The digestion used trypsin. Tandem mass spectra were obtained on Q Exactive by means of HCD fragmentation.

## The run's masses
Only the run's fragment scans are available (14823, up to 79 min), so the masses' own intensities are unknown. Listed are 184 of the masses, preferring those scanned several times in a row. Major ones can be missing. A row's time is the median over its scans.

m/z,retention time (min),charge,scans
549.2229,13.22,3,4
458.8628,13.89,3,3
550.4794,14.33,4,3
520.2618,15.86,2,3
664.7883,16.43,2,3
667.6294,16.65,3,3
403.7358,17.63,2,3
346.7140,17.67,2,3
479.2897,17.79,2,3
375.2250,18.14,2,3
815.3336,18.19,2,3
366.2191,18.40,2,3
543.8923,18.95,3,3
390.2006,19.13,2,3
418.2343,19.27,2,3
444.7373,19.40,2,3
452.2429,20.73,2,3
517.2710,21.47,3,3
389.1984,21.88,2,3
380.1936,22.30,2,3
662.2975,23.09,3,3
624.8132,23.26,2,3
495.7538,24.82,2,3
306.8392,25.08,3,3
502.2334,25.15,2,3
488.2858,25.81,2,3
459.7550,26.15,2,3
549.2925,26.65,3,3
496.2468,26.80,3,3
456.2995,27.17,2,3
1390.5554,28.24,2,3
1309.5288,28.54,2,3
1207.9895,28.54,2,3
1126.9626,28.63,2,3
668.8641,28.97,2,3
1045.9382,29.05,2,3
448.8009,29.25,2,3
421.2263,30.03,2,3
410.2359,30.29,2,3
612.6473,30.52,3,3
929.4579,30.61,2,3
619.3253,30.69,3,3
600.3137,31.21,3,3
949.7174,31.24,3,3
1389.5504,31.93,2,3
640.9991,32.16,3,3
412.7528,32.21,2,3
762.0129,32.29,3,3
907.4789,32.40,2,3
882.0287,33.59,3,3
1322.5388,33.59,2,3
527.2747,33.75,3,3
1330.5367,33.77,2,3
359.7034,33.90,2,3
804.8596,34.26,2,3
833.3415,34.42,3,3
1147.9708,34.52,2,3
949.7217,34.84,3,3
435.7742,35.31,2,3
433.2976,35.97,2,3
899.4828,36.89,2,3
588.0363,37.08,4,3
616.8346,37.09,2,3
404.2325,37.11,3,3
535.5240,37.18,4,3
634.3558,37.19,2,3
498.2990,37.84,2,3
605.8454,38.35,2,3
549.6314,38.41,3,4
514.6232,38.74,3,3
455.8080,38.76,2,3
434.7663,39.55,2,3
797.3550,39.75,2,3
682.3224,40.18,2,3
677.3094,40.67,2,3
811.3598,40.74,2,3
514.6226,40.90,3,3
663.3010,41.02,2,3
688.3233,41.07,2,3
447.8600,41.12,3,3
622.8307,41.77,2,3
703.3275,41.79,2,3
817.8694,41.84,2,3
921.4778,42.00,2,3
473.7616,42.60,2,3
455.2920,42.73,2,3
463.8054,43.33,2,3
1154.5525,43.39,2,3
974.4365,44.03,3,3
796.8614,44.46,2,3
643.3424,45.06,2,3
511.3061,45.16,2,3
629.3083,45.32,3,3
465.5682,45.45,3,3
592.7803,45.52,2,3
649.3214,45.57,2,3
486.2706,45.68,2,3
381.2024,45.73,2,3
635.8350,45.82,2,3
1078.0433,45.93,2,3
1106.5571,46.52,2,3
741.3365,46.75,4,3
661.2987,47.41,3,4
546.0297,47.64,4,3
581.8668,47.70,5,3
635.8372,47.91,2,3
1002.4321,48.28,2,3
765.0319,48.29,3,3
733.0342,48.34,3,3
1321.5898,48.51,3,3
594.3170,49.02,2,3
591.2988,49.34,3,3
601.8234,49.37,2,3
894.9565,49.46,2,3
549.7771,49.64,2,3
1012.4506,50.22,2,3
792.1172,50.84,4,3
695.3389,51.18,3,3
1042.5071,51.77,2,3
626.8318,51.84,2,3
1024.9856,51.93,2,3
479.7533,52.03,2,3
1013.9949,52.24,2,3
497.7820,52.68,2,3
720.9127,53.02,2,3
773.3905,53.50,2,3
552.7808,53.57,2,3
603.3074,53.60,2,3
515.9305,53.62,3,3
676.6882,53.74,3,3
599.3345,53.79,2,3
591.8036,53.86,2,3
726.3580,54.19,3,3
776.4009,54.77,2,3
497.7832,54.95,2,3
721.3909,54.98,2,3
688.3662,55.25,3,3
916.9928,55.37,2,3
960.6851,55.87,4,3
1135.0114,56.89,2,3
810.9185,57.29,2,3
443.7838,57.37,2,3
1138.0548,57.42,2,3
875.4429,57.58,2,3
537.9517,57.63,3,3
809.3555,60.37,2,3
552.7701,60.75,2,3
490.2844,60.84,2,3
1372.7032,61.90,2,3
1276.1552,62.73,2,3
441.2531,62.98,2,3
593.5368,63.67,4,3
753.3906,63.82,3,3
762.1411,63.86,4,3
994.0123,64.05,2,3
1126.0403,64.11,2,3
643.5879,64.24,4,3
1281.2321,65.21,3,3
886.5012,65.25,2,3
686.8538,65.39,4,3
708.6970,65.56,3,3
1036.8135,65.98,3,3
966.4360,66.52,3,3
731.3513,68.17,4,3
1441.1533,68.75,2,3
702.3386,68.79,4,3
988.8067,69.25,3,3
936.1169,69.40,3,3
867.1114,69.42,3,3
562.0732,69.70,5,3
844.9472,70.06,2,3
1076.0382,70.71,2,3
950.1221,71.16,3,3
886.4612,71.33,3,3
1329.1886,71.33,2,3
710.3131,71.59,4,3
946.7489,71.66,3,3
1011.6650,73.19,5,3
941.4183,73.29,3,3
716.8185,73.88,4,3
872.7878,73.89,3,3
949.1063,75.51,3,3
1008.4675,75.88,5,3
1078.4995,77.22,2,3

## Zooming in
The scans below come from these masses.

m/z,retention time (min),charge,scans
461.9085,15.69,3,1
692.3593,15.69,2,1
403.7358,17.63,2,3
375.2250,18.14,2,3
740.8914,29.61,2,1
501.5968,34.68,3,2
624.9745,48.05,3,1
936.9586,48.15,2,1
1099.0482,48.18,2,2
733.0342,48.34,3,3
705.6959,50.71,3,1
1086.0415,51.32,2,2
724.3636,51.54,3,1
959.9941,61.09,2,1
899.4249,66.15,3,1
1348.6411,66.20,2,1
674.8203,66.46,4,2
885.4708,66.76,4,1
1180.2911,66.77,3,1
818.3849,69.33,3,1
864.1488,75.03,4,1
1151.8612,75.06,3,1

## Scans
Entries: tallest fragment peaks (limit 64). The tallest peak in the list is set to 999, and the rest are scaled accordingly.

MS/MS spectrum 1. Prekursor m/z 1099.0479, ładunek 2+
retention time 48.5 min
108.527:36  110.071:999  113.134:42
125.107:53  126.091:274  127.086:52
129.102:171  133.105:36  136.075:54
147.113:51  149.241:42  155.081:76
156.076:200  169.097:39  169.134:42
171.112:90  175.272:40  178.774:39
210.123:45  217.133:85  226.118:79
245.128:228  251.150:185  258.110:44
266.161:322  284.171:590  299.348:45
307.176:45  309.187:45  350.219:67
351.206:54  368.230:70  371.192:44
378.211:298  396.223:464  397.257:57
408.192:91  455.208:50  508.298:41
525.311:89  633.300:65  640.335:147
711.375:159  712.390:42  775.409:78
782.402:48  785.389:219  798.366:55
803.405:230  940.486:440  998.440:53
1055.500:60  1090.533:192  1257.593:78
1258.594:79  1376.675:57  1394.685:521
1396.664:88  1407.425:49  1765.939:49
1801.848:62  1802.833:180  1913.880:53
Proposed peptides:
1) [Acetyl]-KGPAPFYPLEDGTAGEQLHK, 0.85
Labelled peaks:
110.071 → imm(H)
127.086 → int. GP-CO
129.102 → y1-H2O+
136.075 → imm(Y)
147.113 → y1+
155.081 → int. GP
169.097 → int. PA
171.112 → b1+
210.123 → b2-H2O+
217.133 → int. PF-CO
226.118 → int. GPA
245.128 → int. PF
251.150 → int. LH
266.161 → y2-H2O+
284.171 → y2+
307.176 → b3-H2O+
368.230 → a4+
371.192 → int. EQL
378.211 → b4-H2O+
396.223 → b4+
397.257 → y3+
408.192 → int. PFY
455.208 → int. PLED
525.311 → y4+
640.335 → b6+
711.375 → y6+
775.409 → a7+
782.402 → y7+
785.389 → b7-H2O+
803.405 → b7+
940.486 → y9+
1055.500 → y10+
1090.533 → precursor-NH3++
1257.593 → b11+
1258.594 → b11+ isotope
1376.675 → y13-H2O+
1394.685 → y13+
1801.848 → y16+

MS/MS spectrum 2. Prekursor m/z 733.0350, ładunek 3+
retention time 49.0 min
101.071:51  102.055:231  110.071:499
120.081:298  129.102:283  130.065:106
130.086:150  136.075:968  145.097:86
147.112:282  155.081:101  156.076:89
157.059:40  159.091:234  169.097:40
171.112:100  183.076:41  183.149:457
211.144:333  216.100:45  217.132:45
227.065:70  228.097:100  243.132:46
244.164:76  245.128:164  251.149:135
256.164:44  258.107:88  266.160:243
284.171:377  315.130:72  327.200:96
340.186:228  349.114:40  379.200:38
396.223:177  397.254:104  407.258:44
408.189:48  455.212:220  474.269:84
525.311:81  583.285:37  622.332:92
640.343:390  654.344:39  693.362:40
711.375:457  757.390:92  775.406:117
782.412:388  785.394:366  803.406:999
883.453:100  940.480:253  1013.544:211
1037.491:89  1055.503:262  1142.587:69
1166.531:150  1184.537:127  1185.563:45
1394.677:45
The same neutral mass as scan 1, at another charge and at about the same time. Recurring here: that scan's y2+, y3+, y4+, y6+, y7+, y9+, y10+ and y13+.
Proposed peptides:
1) [Acetyl]-KGPAPFYPLEDGTAGEQLHK, 0.80
Labelled peaks:
101.071 → imm(Q)
102.055 → imm(E)
110.071 → imm(H)
120.081 → imm(F)
129.102 → y1-H2O+
130.086 → y1-NH3+
136.075 → imm(Y)
147.112 → y1+
155.081 → int. GP
169.097 → int. PA
171.112 → b1+
183.149 → int. PL-CO
211.144 → int. PL
217.132 → int. PF-CO
243.132 → int. LE
245.128 → int. PF
251.149 → int. LH
258.107 → int. EQ
266.160 → y2-H2O+
284.171 → y2+
315.130 → int. GEQ
340.186 → int. PLE
379.200 → b4-NH3+
396.223 → b4+
397.254 → y3+
408.189 → int. PFY
455.212 → int. PLED
525.311 → y4+
622.332 → b6-H2O+
640.343 → b6+
693.362 → y6-H2O+
711.375 → y6+
775.406 → a7+
782.412 → y7+
785.394 → b7-H2O+
803.406 → b7+
883.453 → y8+
940.480 → y9+
1013.544 → b9+
1037.491 → y10-H2O+
1055.503 → y10+
1142.587 → b10+
1166.531 → y11-H2O+
1394.677 → y13+

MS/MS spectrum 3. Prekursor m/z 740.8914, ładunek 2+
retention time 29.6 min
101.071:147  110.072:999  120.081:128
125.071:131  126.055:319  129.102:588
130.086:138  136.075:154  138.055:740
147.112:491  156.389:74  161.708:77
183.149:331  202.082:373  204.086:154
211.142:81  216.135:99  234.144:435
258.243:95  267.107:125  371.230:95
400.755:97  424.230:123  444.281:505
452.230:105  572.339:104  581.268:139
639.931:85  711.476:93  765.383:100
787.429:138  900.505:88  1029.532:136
Proposed peptides:
1) SNLHEIASGGAPLSK, 0.99
Labelled peaks:
110.072 → imm(H)
129.102 → y1-H2O+
130.086 → y1-NH3+
147.112 → y1+
183.149 → int. PL-CO
202.082 → b2+
211.142 → int. PL
216.135 → y2-H2O+
234.144 → y2+
267.107 → int. HE
444.281 → y4+
572.339 → y6+
581.268 → b5+
765.383 → b7+
787.429 → y9+
900.505 → y10+

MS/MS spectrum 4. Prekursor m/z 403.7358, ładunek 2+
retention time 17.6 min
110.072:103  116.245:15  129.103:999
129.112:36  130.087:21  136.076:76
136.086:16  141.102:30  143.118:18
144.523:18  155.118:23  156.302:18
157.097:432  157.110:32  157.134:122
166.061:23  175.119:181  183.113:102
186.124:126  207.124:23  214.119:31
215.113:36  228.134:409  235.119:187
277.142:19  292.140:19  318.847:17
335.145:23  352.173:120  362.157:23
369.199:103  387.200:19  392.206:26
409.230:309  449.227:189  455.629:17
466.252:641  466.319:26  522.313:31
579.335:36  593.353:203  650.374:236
Proposed peptides:
1) GVALPH[Carbamidomethyl]R, 0.90
Labelled peaks:
110.072 → imm(H)
129.103 → a2+
129.112 → imm(R)
157.097 → b2+
157.110 → y1-H2O+
175.119 → y1+
228.134 → b3+
292.140 → int. PH[Carbamidomethyl]
352.173 → y2-NH3+
369.199 → y2+
449.227 → y3-NH3+
466.252 → y3+
579.335 → y4+
650.374 → y5+

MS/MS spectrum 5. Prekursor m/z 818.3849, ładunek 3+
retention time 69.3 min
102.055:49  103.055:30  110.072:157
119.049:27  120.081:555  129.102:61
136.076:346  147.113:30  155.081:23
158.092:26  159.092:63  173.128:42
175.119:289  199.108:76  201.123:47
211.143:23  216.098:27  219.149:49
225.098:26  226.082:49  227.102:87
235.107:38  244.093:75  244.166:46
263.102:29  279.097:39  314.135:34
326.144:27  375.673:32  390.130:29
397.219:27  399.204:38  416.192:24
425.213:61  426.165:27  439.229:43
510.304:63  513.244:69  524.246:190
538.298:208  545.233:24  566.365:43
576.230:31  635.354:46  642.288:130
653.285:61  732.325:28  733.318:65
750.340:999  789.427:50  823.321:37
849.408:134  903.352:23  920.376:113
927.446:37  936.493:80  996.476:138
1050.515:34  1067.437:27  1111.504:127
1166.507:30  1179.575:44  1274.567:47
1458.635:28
Proposed peptides:
1) VTSHLPPGFNEYDFVPESFDR, 0.99
Labelled peaks:
102.055 → imm(E)
110.072 → imm(H)
120.081 → imm(F)
136.076 → imm(Y)
155.081 → int. PG
158.092 → y1-NH3+
173.128 → a2+
175.119 → y1+
199.108 → int. PE-CO
201.123 → b2+
211.143 → int. LP
216.098 → int. NE-CO
225.098 → int. SH
226.082 → int. NE-H2O
227.102 → int. PE
235.107 → int. SF
244.093 → int. NE
263.102 → int. DF
279.097 → int. YD
314.135 → int. PES
326.144 → int. TSH
375.673 → y6++
397.219 → a4+
399.204 → int. PPGF
416.192 → int. PGFN
425.213 → b4+
426.165 → int. YDF
439.229 → int. TSHL
510.304 → a5+
513.244 → int. PPGFN
524.246 → y4+
538.298 → b5+
545.233 → int. PGFNE
576.230 → int. PESFD
635.354 → b6+
642.288 → int. PPGFNE
653.285 → y5+
732.325 → y6-H2O+
733.318 → y6-NH3+
750.340 → y6+
789.427 → b8+
849.408 → y7+
936.493 → b9+
996.476 → y8+
1111.504 → y9+
1179.575 → b11+
1274.567 → y10+

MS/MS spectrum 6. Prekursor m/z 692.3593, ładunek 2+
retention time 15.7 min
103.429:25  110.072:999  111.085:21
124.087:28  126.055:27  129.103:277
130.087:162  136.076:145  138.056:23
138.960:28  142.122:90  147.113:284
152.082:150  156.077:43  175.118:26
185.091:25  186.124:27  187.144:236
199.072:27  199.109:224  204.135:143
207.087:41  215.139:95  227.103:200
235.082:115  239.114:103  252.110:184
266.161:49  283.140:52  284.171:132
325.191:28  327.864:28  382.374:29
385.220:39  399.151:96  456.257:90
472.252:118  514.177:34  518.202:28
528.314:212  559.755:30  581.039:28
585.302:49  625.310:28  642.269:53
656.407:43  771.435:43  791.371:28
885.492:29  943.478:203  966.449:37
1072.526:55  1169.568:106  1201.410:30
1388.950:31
Proposed peptides:
1) ITPEGDDKPGAVGK, 0.99
Labelled peaks:
129.103 → y1-H2O+
130.087 → y1-NH3+
147.113 → y1+
186.124 → y2-H2O+
187.144 → a2+
204.135 → y2+
215.139 → b2+
399.151 → int. PEGD
472.252 → y10++
514.177 → int. PEGDD
528.314 → y6+
585.302 → y12++
642.269 → int. PEGDDK
656.407 → y7+
771.435 → y8+
943.478 → y10+
1072.526 → y11+
1169.568 → y12+

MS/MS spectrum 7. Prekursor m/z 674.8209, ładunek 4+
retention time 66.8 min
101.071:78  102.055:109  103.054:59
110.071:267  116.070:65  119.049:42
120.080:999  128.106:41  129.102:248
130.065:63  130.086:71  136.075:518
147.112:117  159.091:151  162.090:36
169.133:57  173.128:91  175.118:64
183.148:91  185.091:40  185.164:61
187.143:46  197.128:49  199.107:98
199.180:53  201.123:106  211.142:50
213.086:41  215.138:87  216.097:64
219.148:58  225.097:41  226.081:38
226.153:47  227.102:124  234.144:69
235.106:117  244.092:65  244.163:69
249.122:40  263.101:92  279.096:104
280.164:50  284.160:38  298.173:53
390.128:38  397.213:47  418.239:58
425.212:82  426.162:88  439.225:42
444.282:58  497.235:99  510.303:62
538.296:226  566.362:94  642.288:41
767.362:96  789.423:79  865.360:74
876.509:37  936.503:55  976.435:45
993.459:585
Against scan 5, this peptide measures about 243.12 Da heavier. The peaks in common include that scan's b2+, b4+, b5+ and b8+. Moved by the same mass, divided by the ion's charge: that scan's y1+ to 418.239 (y3+ here), y4+ to 767.362 (y6+ here), y6+ to 993.459 (y8+ here), y6++ to 497.235 (y8++ here).
Proposed peptides:
1) VTSHLPPGFNEYDFVPESFDRDK, 0.90
Labelled peaks:
102.055 → imm(E)
110.071 → imm(H)
120.080 → imm(F)
129.102 → y1-H2O+
130.086 → y1-NH3+
136.075 → imm(Y)
147.112 → y1+
169.133 → int. VP-CO
173.128 → a2+
183.148 → int. LP-CO
197.128 → int. VP
199.107 → int. PE-CO
201.123 → b2+
211.142 → int. LP
216.097 → int. NE-CO
225.097 → int. SH
226.081 → int. NE-H2O
227.102 → int. PE
235.106 → int. SF
244.092 → int. NE
263.101 → int. DF
279.096 → int. YD
418.239 → y3+
425.212 → b4+
426.162 → int. YDF
439.225 → int. TSHL
497.235 → y8++
510.303 → a5+
538.296 → b5+
642.288 → int. PPGFNE
767.362 → y6+
789.423 → b8+
976.435 → y8-NH3+
993.459 → y8+

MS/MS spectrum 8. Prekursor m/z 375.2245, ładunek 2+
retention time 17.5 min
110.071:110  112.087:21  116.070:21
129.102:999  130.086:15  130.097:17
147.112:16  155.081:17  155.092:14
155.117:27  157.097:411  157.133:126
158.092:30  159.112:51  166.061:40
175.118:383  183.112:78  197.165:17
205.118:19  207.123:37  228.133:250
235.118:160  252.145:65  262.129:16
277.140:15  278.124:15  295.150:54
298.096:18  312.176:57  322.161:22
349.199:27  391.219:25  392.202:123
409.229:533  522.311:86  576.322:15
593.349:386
Relative to scan 4, the neutral mass is about 57.02 Da lighter. The peaks in common include scan 4's b2+, b3+ and y1+. Moved by the same mass: scan 4's y2+ to 312.176, y3+ to 409.229, y4+ to 522.311, y5+ to 593.349.
Proposed peptides:
1) GVALPHR, 0.98
Labelled peaks:
110.071 → imm(H)
112.087 → imm(R-NH3)
129.102 → a2+
157.097 → b2+
158.092 → y1-NH3+
175.118 → y1+
207.123 → int. PH-CO
228.133 → b3+
235.118 → int. PH
295.150 → y2-NH3+
312.176 → y2+
391.219 → y3-H2O+
392.202 → y3-NH3+
409.229 → y3+
522.311 → y4+
576.322 → y5-NH3+
593.349 → y5+

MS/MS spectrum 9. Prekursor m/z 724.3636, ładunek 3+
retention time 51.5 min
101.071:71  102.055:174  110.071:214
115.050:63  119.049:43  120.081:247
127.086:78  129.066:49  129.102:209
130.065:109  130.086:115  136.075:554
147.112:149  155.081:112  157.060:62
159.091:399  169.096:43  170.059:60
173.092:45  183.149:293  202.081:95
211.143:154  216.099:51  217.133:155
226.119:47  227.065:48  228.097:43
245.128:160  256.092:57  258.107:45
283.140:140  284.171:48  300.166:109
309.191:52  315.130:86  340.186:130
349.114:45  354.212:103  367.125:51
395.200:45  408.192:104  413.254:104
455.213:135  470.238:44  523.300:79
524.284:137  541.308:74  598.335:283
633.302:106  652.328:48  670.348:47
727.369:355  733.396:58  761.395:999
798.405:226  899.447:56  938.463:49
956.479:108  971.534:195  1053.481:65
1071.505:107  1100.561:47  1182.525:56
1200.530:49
Proposed peptides:
1) KGPAPFYPLEDGTAGEQLH[Oxidation]K, 0.75
Labelled peaks:
101.071 → imm(Q)
102.055 → imm(E)
110.071 → imm(H)
120.081 → imm(F)
127.086 → int. GP-CO
129.066 → int. AG
129.102 → y1-H2O+
130.086 → y1-NH3+
136.075 → imm(Y)
147.112 → y1+
155.081 → int. GP
169.096 → b2-NH3+
173.092 → int. TA
183.149 → int. PL-CO
211.143 → int. PL
217.133 → b5-H2O++
226.119 → int. GPA
245.128 → int. PF
258.107 → int. EQ
283.140 → y2-NH3+
300.166 → y2+
315.130 → int. GEQ
340.186 → int. PLE
354.212 → b4+
395.200 → int. QLH[Oxidation]
408.192 → int. PFY
413.254 → y3+
455.213 → int. PLED
523.300 → y4-H2O+
524.284 → y4-NH3+
541.308 → y4+
598.335 → b6+
652.328 → y5-H2O+
670.348 → y5+
727.369 → y6+
733.396 → a7+
761.395 → b7+
798.405 → y7+
899.447 → y8+
938.463 → y9-H2O+
956.479 → y9+
971.534 → b9+
1053.481 → y10-H2O+
1071.505 → y10+
1100.561 → b10+
1182.525 → y11-H2O+
1200.530 → y11+

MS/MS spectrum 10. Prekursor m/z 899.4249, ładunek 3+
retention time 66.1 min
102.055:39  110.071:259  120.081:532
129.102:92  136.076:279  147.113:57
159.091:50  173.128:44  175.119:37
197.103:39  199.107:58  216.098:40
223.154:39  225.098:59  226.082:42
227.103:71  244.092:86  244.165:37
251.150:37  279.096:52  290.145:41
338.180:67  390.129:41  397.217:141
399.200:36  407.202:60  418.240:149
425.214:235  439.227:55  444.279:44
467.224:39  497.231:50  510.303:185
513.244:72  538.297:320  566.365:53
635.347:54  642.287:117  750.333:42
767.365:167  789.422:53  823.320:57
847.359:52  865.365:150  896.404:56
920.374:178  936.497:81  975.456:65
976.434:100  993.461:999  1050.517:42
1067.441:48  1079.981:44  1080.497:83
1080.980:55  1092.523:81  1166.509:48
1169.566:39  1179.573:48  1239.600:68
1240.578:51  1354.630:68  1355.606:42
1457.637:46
Same neutral mass as scan 7, at another charge. The peaks in common include scan 7's b4+, b5+, b8+, y1+, y3+, y6+, y8+ and y8++.
Proposed peptides:
1) VTSHLPPGFNEYDFVPESFDRDK, 0.99
Labelled peaks:
102.055 → imm(E)
110.071 → imm(H)
120.081 → imm(F)
129.102 → y1-H2O+
136.076 → imm(Y)
147.113 → y1+
173.128 → a2+
197.103 → int. SH-CO
199.107 → int. PE-CO
216.098 → int. NE-CO
223.154 → int. HL-CO
225.098 → int. SH
226.082 → int. NE-H2O
227.103 → int. PE
244.092 → int. NE
251.150 → int. HL
279.096 → int. YD
338.180 → int. SHL
397.217 → a4+
399.200 → int. PPGF
407.202 → b4-H2O+
418.240 → y3+
425.214 → b4+
439.227 → int. TSHL
497.231 → y8++
510.303 → a5+
513.244 → int. PPGFN
538.297 → b5+
635.347 → b6+
642.287 → int. PPGFNE
750.333 → y6-NH3+
767.365 → y6+
789.422 → b8+
896.404 → y7+
936.497 → b9+
975.456 → y8-H2O+
976.434 → y8-NH3+
993.461 → y8+
1050.517 → b10+
1079.981 → y18++
1092.523 → y9+
1179.573 → b11+
1239.600 → y10+
1354.630 → y11+

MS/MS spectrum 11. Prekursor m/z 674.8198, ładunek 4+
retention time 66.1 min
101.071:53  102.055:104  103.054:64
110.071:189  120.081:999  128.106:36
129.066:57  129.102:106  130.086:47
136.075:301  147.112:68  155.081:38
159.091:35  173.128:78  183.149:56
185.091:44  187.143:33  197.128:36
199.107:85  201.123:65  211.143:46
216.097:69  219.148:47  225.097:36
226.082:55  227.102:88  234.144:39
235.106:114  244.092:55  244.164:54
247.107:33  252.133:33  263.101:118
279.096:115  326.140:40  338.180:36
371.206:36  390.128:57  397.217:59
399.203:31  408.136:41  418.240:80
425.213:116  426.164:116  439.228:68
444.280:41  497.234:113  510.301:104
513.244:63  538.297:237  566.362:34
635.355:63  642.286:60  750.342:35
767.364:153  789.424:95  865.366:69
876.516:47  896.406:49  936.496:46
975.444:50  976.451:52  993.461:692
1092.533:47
The same neutral mass as scan 10, at another charge and at about the same time. The peaks in common include scan 10's b9+, y1+, y3+, y6+, y7+, y8+, y8++ and y9+.
Proposed peptides:
1) VTSHLPPGFNEYDFVPESFDRDK, 0.99
Labelled peaks:
102.055 → imm(E)
110.071 → imm(H)
120.081 → imm(F)
129.102 → y1-H2O+
130.086 → y1-NH3+
136.075 → imm(Y)
147.112 → y1+
155.081 → int. PG
173.128 → a2+
183.149 → int. LP-CO
197.128 → int. VP
199.107 → int. PE-CO
201.123 → b2+
211.143 → int. LP
216.097 → int. NE-CO
225.097 → int. SH
226.082 → int. NE-H2O
227.102 → int. PE
235.106 → int. SF
244.092 → int. NE
252.133 → int. PPG
263.101 → int. DF
279.096 → int. YD
338.180 → int. SHL
390.128 → int. EYD-H2O
397.217 → a4+
399.203 → int. PPGF
408.136 → int. EYD
418.240 → y3+
425.213 → b4+
426.164 → int. YDF
439.228 → int. TSHL
497.234 → y8++
510.301 → a5+
513.244 → int. PPGFN
538.297 → b5+
635.355 → b6+
642.286 → int. PPGFNE
750.342 → y6-NH3+
767.364 → y6+
789.424 → b8+
896.406 → y7+
936.496 → b9+
975.444 → y8-H2O+
976.451 → y8-H2O+ isotope
993.461 → y8+
1092.533 → y9+

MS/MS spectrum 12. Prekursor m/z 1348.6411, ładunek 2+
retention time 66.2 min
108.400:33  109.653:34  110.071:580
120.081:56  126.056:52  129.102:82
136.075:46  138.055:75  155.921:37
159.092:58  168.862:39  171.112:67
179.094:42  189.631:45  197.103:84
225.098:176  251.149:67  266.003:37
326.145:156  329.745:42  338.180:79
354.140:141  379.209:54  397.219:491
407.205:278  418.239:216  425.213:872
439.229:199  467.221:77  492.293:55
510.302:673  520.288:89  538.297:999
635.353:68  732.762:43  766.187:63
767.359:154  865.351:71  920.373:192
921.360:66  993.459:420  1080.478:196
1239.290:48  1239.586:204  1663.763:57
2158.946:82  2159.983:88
The same neutral mass as scan 7, in a different charge state. The peaks in common include scan 7's b4+, b5+, y3+, y6+ and y8+.
Proposed peptides:
1) VTSHLPPGFNEYDFVPESFDRDK, 0.90
Labelled peaks:
110.071 → imm(H)
120.081 → imm(F)
129.102 → y1-H2O+
136.075 → imm(Y)
197.103 → int. SH-CO
225.098 → int. SH
251.149 → int. HL
326.145 → int. TSH
338.180 → int. SHL
397.219 → a4+
407.205 → b4-H2O+
418.239 → y3+
425.213 → b4+
439.229 → int. TSHL
510.302 → a5+
520.288 → b5-H2O+
538.297 → b5+
635.353 → b6+
767.359 → y6+
993.459 → y8+
1239.586 → y10+
2158.946 → y18+

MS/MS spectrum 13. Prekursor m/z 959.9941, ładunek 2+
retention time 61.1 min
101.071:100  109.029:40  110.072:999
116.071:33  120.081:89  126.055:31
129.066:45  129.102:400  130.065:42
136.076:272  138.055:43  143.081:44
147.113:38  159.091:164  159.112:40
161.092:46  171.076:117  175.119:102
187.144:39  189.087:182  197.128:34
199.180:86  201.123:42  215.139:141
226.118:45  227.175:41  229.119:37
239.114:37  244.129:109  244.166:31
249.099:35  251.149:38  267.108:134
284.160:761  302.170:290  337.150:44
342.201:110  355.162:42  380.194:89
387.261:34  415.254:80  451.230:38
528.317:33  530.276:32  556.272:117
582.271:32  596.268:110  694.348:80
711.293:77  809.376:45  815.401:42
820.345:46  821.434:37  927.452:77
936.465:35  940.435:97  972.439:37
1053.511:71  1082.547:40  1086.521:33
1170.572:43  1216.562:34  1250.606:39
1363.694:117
Proposed peptides:
1) STLIDKYDLSNLHEIAS, 0.99
Labelled peaks:
110.072 → imm(H)
136.076 → imm(Y)
161.092 → a2+
171.076 → b2-H2O+
187.144 → int. TL-CO
189.087 → b2+
197.128 → int. TL-H2O
199.180 → int. LI-CO
201.123 → int. LS
215.139 → int. TL
227.175 → int. LI
229.119 → int. ID
239.114 → int. HE-CO
244.129 → int. DK
249.099 → int. HE-H2O
251.149 → int. LH
267.108 → int. HE
284.160 → b3-H2O+
302.170 → b3+
342.201 → int. LID
380.194 → int. LHE
415.254 → b4+
451.230 → int. HEIA
530.276 → b5+
556.272 → y5+
815.401 → b14++
821.434 → b7+
936.465 → b8+
1250.606 → b11+
1363.694 → b12+

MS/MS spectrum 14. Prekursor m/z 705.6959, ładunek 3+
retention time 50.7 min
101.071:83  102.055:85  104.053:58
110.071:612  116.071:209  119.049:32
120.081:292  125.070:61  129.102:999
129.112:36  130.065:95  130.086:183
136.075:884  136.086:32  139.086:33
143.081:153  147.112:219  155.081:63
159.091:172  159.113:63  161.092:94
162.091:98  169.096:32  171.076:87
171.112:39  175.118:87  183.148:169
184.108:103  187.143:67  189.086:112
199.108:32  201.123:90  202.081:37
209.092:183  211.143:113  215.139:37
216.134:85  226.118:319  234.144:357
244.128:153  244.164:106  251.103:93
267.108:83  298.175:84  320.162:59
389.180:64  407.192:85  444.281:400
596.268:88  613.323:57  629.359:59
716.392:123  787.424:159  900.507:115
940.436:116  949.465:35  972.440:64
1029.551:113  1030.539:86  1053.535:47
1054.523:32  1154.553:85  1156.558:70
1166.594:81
Against scan 3, this peptide measures about 634.30 Da heavier. Shared peaks include that scan's y1+, y2+, y4+, y9+ and y10+.
Proposed peptides:
1) DKYDLSNLHEIASGGAPLSK, 0.99
Labelled peaks:
102.055 → imm(E)
110.071 → imm(H)
129.102 → y1-H2O+
130.086 → y1-NH3+
136.075 → imm(Y)
147.112 → y1+
169.096 → int. AP
183.148 → int. PL-CO
201.123 → int. LS
202.081 → int. SN
211.143 → int. PL
216.134 → a2+
226.118 → b2-H2O+
234.144 → y2+
244.128 → b2+
267.108 → int. HE
298.175 → int. PLS
389.180 → b3-H2O+
407.192 → b3+
444.281 → y4+
629.359 → y7+
716.392 → y8+
787.424 → y9+
900.507 → y10+
949.465 → b8+
1029.551 → y11+

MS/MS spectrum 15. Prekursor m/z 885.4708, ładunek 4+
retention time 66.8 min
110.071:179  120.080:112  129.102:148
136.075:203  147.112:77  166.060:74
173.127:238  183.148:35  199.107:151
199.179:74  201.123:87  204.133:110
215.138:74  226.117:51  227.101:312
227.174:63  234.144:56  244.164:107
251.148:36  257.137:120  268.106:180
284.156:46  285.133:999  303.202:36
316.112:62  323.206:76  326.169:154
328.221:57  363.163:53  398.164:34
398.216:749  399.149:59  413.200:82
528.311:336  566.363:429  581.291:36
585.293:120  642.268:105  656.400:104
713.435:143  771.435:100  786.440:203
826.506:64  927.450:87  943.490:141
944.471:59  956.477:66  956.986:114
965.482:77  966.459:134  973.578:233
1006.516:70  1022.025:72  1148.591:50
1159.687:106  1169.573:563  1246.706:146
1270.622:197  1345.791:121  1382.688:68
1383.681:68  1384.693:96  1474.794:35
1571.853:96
Compared with scan 6, this peptide measures about 2155.15 Da heavier. Shared peaks include that scan's y1+, y2+, y6+, y7+, y8+, y10+, y12+ and y12++.
Proposed peptides:
1) FHLPGIRQGYGLTETTSAILITPEGDDKPGAVGK, 0.90
Labelled peaks:
110.071 → imm(H)
120.080 → imm(F)
129.102 → y1-H2O+
136.075 → imm(Y)
147.112 → y1+
199.107 → int. TP
199.179 → int. IL-CO
204.133 → y2+
215.138 → int. LT
226.117 → int. PGA
227.101 → int. PE
227.174 → int. IL
251.148 → int. HL
257.137 → a2+
285.133 → b2+
303.202 → y3+
328.221 → int. LIT
398.216 → b3+
399.149 → int. PEGD
528.311 → y6+
585.293 → y12++
642.268 → int. PEGDDK
656.400 → y7+
771.435 → y8+
943.490 → y10+
956.477 → b18-H2O++
956.986 → b18-NH3++
965.482 → b18++
1022.025 → b19++
1148.591 → y23-NH3++
1169.573 → y12+
1270.622 → y13+
1384.693 → b26++

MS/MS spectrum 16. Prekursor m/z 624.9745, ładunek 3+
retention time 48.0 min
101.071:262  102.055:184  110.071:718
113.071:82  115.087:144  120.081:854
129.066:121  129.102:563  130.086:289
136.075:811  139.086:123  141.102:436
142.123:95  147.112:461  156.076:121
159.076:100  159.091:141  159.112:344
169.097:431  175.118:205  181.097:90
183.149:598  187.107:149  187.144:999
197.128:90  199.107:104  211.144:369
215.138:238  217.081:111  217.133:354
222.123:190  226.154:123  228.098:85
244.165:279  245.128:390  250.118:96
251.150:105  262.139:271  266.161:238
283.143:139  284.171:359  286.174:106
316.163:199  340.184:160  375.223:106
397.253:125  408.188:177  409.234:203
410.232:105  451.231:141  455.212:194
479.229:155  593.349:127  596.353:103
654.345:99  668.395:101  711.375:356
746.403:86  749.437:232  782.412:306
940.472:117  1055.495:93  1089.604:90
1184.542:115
Relative to scan 1, the neutral mass is about 324.18 Da lighter. Shared peaks include that scan's y1+, y2+, y3+, y6+, y7+, y9+ and y10+. Moved by the same mass: that scan's b6+ to 316.163 (b3+ here), b7+ to 479.229 (b4+ here).
Proposed peptides:
1) APFYPLEDGTAGEQLHK, 0.99
Labelled peaks:
101.071 → imm(Q)
102.055 → imm(E)
110.071 → imm(H)
120.081 → imm(F)
129.102 → y1-H2O+
130.086 → y1-NH3+
136.075 → imm(Y)
141.102 → a2+
147.112 → y1+
169.097 → b2+
266.161 → y2-H2O+
284.171 → y2+
316.163 → b3+
340.184 → int. PLE
397.253 → y3+
408.188 → int. PFY
451.231 → a4+
455.212 → int. PLED
479.229 → b4+
654.345 → y5+
711.375 → y6+
782.412 → y7+
940.472 → y9+
1055.495 → y10+
1184.542 → y11+

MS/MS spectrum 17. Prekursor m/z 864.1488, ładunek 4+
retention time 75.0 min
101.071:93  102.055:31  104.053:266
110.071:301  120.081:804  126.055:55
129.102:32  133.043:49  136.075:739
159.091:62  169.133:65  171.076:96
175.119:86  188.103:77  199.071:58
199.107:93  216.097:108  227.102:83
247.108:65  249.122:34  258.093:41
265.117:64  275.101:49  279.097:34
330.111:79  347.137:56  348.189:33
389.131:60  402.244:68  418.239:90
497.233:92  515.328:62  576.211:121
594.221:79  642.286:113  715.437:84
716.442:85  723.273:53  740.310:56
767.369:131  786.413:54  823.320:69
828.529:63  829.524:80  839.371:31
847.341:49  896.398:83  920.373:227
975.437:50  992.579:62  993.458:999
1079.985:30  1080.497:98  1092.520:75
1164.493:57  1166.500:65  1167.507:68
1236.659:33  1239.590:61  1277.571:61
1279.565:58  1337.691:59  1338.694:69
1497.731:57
Against scan 12, this peptide measures about 757.30 Da heavier. The peaks in common include that scan's y3+, y6+, y8+ and y10+.
Proposed peptides:
1) QSMYTFVTSHLPPGFNEYDFVPESFDRDK, 0.90
Labelled peaks:
101.071 → a1+
102.055 → imm(E)
104.053 → imm(M)
110.071 → imm(H)
120.081 → imm(F)
129.102 → y1-H2O+
136.075 → imm(Y)
188.103 → a2+
199.071 → b2-NH3+
199.107 → int. PE-CO
216.097 → b2+
227.102 → int. PE
247.108 → int. YT-H2O
249.122 → int. TF
265.117 → int. YT
279.097 → int. YD
330.111 → b3-NH3+
347.137 → b3+
348.189 → int. TFV
418.239 → y3+
497.233 → y8++
594.221 → b5-NH3+
642.286 → int. PPGFNE
740.310 → b6-H2O+
767.369 → y6+
839.371 → b7-H2O+
896.398 → y7+
975.437 → y8-H2O+
993.458 → y8+
1079.985 → y18++
1092.520 → y9+
1239.590 → y10+

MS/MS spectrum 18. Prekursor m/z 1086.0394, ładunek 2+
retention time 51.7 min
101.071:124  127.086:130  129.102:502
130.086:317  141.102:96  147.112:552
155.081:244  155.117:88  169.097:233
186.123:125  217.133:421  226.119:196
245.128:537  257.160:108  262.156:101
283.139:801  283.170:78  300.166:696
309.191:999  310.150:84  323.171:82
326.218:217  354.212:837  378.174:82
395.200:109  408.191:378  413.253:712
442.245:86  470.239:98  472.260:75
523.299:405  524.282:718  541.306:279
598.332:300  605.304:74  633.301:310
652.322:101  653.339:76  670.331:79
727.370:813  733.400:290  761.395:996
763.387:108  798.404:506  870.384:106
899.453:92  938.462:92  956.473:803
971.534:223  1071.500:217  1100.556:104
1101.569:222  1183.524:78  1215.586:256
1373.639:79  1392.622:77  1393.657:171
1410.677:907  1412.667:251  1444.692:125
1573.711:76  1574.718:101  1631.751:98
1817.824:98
Proposed peptides:
1) KGPAPFYPLEDGTAGEQLH[Oxidation]K, 0.90
Labelled peaks:
101.071 → imm(Q)
127.086 → int. GP-CO
129.102 → y1-H2O+
130.086 → y1-NH3+
147.112 → y1+
155.081 → int. GP
169.097 → b2-NH3+
186.123 → b2+
217.133 → int. PF-CO
226.119 → int. GPA
245.128 → int. PF
283.139 → y2-NH3+
300.166 → y2+
323.171 → int. GPAP
326.218 → a4+
354.212 → b4+
395.200 → int. QLH[Oxidation]
408.191 → int. PFY
413.253 → y3+
523.299 → y4-H2O+
524.282 → y4-NH3+
541.306 → y4+
598.332 → b6+
727.370 → y6+
733.400 → a7+
761.395 → b7+
798.404 → y7+
899.453 → y8+
938.462 → y9-H2O+
956.473 → y9+
971.534 → b9+
1071.500 → y10+
1183.524 → y11-NH3+
1215.586 → b11+
1393.657 → y13-NH3+
1410.677 → y13+
1444.692 → b14+

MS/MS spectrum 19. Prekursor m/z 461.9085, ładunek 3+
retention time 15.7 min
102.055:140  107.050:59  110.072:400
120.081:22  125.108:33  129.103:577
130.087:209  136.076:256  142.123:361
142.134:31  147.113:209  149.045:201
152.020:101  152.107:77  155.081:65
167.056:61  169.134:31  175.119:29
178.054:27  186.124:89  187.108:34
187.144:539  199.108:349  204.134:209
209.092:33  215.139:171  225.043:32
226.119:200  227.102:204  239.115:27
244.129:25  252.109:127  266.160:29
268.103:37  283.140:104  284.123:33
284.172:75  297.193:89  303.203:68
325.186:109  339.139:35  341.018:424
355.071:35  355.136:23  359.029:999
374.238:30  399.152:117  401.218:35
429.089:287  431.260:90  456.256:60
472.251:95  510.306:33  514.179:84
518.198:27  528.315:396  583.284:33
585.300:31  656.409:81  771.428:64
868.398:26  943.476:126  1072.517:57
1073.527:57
Same neutral mass as scan 6, in a different charge state and at about the same time. The peaks in common include scan 6's y2+, y6+, y7+, y8+, y10+, y10++, y11+ and y12++.
Proposed peptides:
1) ITPEGDDKPGAVGK, 0.99
Labelled peaks:
102.055 → imm(E)
129.103 → y1-H2O+
130.087 → y1-NH3+
147.113 → y1+
152.107 → y3++
186.124 → y2-H2O+
187.108 → y2-NH3+
187.144 → a2+
204.134 → y2+
215.139 → b2+
226.119 → int. PGA
284.123 → int. PEG
303.203 → y3+
325.186 → int. PGAV
374.238 → y4+
399.152 → int. PEGD
431.260 → y5+
472.251 → y10++
514.179 → int. PEGDD
528.315 → y6+
585.300 → y12++
656.409 → y7+
771.428 → y8+
943.476 → y10+
1072.517 → y11+
1073.527 → y11+ isotope

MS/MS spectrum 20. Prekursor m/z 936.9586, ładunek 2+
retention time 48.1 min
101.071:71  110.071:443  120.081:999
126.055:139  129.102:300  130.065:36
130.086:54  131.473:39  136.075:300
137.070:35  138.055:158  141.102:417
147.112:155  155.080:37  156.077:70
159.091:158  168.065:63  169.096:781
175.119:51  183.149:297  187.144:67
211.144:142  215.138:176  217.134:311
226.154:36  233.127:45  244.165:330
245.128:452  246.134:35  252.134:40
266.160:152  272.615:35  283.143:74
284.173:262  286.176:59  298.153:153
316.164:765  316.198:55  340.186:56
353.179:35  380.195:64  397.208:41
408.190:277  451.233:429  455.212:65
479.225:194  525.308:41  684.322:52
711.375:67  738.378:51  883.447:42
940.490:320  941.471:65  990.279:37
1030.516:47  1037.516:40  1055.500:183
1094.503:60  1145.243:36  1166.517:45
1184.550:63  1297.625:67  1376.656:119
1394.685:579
Same neutral mass as scan 16, in a different charge state and at about the same time. The peaks in common include scan 16's b3+, b4+, y1+, y2+, y6+, y9+, y10+ and y11+.
Proposed peptides:
1) APFYPLEDGTAGEQLHK, 0.99
Labelled peaks:
101.071 → imm(Q)
110.071 → imm(H)
120.081 → imm(F)
129.102 → y1-H2O+
130.086 → y1-NH3+
136.075 → imm(Y)
141.102 → a2+
147.112 → y1+
169.096 → b2+
183.149 → int. PL-CO
211.144 → int. PL
217.134 → int. PF-CO
245.128 → int. PF
266.160 → y2-H2O+
284.173 → y2+
298.153 → b3-H2O+
316.164 → b3+
340.186 → int. PLE
408.190 → int. PFY
451.233 → a4+
455.212 → int. PLED
479.225 → b4+
525.308 → y4+
711.375 → y6+
883.447 → y8+
940.490 → y9+
1037.516 → y10-H2O+
1055.500 → y10+
1184.550 → y11+
1297.625 → y12+
1376.656 → y13-H2O+
1394.685 → y13+

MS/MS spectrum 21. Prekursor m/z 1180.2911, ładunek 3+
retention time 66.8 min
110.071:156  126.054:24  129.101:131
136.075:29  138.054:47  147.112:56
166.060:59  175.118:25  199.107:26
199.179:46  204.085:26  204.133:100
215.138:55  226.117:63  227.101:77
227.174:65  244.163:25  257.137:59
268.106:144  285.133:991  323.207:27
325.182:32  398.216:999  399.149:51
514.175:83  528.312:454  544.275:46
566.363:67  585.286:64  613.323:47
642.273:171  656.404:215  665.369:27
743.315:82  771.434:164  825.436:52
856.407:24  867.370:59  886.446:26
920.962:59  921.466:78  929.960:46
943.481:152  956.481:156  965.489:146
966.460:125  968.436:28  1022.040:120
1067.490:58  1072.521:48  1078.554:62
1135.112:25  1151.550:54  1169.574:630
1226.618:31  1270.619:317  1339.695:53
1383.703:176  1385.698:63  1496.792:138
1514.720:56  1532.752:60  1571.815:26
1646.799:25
Same neutral mass as scan 15, in a different charge state and at about the same time. The peaks in common include that scan's y2+, y6+, y7+, y8+, y10+, y12+, y12++ and y13+.
Proposed peptides:
1) FHLPGIRQGYGLTETTSAILITPEGDDKPGAVGK, 0.99
Labelled peaks:
110.071 → imm(H)
129.101 → y1-H2O+
136.075 → imm(Y)
147.112 → y1+
199.107 → int. TP
199.179 → int. IL-CO
204.133 → y2+
215.138 → int. LT
226.117 → int. PGA
227.101 → int. PE
227.174 → int. IL
257.137 → a2+
285.133 → b2+
325.182 → int. PGAV
398.216 → b3+
399.149 → int. PEGD
514.175 → int. PEGDD
528.312 → y6+
585.286 → y12++
642.273 → int. PEGDDK
656.404 → y7+
665.369 → b6+
771.434 → y8+
886.446 → y9+
920.962 → b17-H2O++
921.466 → b17-NH3++
929.960 → b17++
943.481 → y10+
956.481 → b18-H2O++
965.489 → b18++
1022.040 → b19++
1072.521 → y11+
1135.112 → b21++
1151.550 → y12-H2O+
1169.574 → y12+
1270.619 → y13+
1383.703 → y14+
1496.792 → y15+

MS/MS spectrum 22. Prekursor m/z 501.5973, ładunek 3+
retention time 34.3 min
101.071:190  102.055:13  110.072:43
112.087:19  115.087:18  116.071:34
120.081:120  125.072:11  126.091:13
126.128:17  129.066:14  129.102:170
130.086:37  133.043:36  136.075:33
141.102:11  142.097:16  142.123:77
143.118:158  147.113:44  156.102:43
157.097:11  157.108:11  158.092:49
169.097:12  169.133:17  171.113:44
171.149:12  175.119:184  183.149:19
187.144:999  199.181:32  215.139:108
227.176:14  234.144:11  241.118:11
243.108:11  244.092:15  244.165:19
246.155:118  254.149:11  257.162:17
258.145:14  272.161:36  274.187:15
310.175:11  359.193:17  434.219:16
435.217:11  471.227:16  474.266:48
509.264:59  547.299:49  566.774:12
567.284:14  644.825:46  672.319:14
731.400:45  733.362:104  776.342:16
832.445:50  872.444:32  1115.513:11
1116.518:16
Proposed peptides:
1) TLGVN[Deamidated]QRGELC[Carbamidomethyl]VR, 0.85
Labelled peaks:
101.071 → imm(Q)
102.055 → imm(E)
112.087 → imm(R-NH3)
129.102 → int. GV-CO
133.043 → imm(C(cam))
143.118 → int. LG-CO
157.097 → int. GV
157.108 → y1-H2O+
158.092 → y1-NH3+
171.113 → int. LG
175.119 → y1+
187.144 → a2+
215.139 → b2+
244.092 → int. N[Deamidated]Q
244.165 → a3+
254.149 → b3-H2O+
257.162 → y2-NH3+
272.161 → b3+
274.187 → y2+
434.219 → y3+
509.264 → y8++
547.299 → y4+
566.774 → y9++
644.825 → y11++
733.362 → y6+
872.444 → y7-NH3+

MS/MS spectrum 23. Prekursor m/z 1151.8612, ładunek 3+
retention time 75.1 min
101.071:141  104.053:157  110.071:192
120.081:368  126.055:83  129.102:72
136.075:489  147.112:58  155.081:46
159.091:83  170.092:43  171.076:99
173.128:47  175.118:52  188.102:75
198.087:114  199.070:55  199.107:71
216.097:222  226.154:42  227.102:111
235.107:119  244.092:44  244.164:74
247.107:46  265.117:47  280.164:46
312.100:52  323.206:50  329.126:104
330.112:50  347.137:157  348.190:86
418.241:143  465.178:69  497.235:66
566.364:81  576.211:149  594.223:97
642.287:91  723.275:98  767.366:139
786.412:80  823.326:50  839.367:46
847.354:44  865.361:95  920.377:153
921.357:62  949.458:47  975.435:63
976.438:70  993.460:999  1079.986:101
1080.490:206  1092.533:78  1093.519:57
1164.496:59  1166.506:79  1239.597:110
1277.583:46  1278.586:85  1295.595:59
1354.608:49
The same neutral mass as scan 17, in a different charge state and at about the same time. Shared peaks include scan 17's b3+, y3+, y6+, y8+, y8++, y9+, y10+ and y18++.
Proposed peptides:
1) QSMYTFVTSHLPPGFNEYDFVPESFDRDK, 0.90
Labelled peaks:
101.071 → a1+
104.053 → imm(M)
110.071 → imm(H)
120.081 → imm(F)
129.102 → y1-H2O+
136.075 → imm(Y)
147.112 → y1+
155.081 → int. PG
188.102 → a2+
198.087 → b2-H2O+
199.070 → b2-NH3+
199.107 → int. PE-CO
216.097 → b2+
227.102 → int. PE
235.107 → int. SF
244.092 → int. NE
247.107 → int. YT-H2O
265.117 → int. YT
329.126 → b3-H2O+
330.112 → b3-NH3+
347.137 → b3+
348.190 → int. TFV
418.241 → y3+
497.235 → y8++
594.223 → b5-NH3+
642.287 → int. PPGFNE
767.366 → y6+
839.367 → b7-H2O+
976.438 → y8-NH3+
993.460 → y8+
1079.986 → y18++
1080.490 → y18++ isotope
1092.533 → y9+
1239.597 → y10+
1277.583 → b11-H2O+
1278.586 → b11-NH3+
1295.595 → b11+

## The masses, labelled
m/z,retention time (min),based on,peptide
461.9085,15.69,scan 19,ITPEGDDKPGAVGK
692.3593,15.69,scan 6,ITPEGDDKPGAVGK
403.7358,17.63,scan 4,GVALPH[Carbamidomethyl]R
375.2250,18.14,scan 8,GVALPHR
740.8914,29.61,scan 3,SNLHEIASGGAPLSK
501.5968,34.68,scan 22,TLGVN[Deamidated]QRGELC[Carbamidomethyl]VR
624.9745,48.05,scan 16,APFYPLEDGTAGEQLHK
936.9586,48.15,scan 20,APFYPLEDGTAGEQLHK
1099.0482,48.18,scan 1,[Acetyl]-KGPAPFYPLEDGTAGEQLHK
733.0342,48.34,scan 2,[Acetyl]-KGPAPFYPLEDGTAGEQLHK (uncertain)
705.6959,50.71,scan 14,DKYDLSNLHEIASGGAPLSK
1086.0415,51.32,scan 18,KGPAPFYPLEDGTAGEQLH[Oxidation]K
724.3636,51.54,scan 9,KGPAPFYPLEDGTAGEQLH[Oxidation]K (uncertain)
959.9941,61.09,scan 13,STLIDKYDLSNLHEIAS
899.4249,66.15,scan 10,VTSHLPPGFNEYDFVPESFDRDK
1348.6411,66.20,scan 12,VTSHLPPGFNEYDFVPESFDRDK
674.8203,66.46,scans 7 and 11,VTSHLPPGFNEYDFVPESFDRDK
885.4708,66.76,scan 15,FHLPGIRQGYGLTETTSAILITPEGDDKPGAVGK
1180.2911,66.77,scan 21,FHLPGIRQGYGLTETTSAILITPEGDDKPGAVGK
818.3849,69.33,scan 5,VTSHLPPGFNEYDFVPESFDR
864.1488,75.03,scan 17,QSMYTFVTSHLPPGFNEYDFVPESFDRDK
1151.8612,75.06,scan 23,QSMYTFVTSHLPPGFNEYDFVPESFDRDK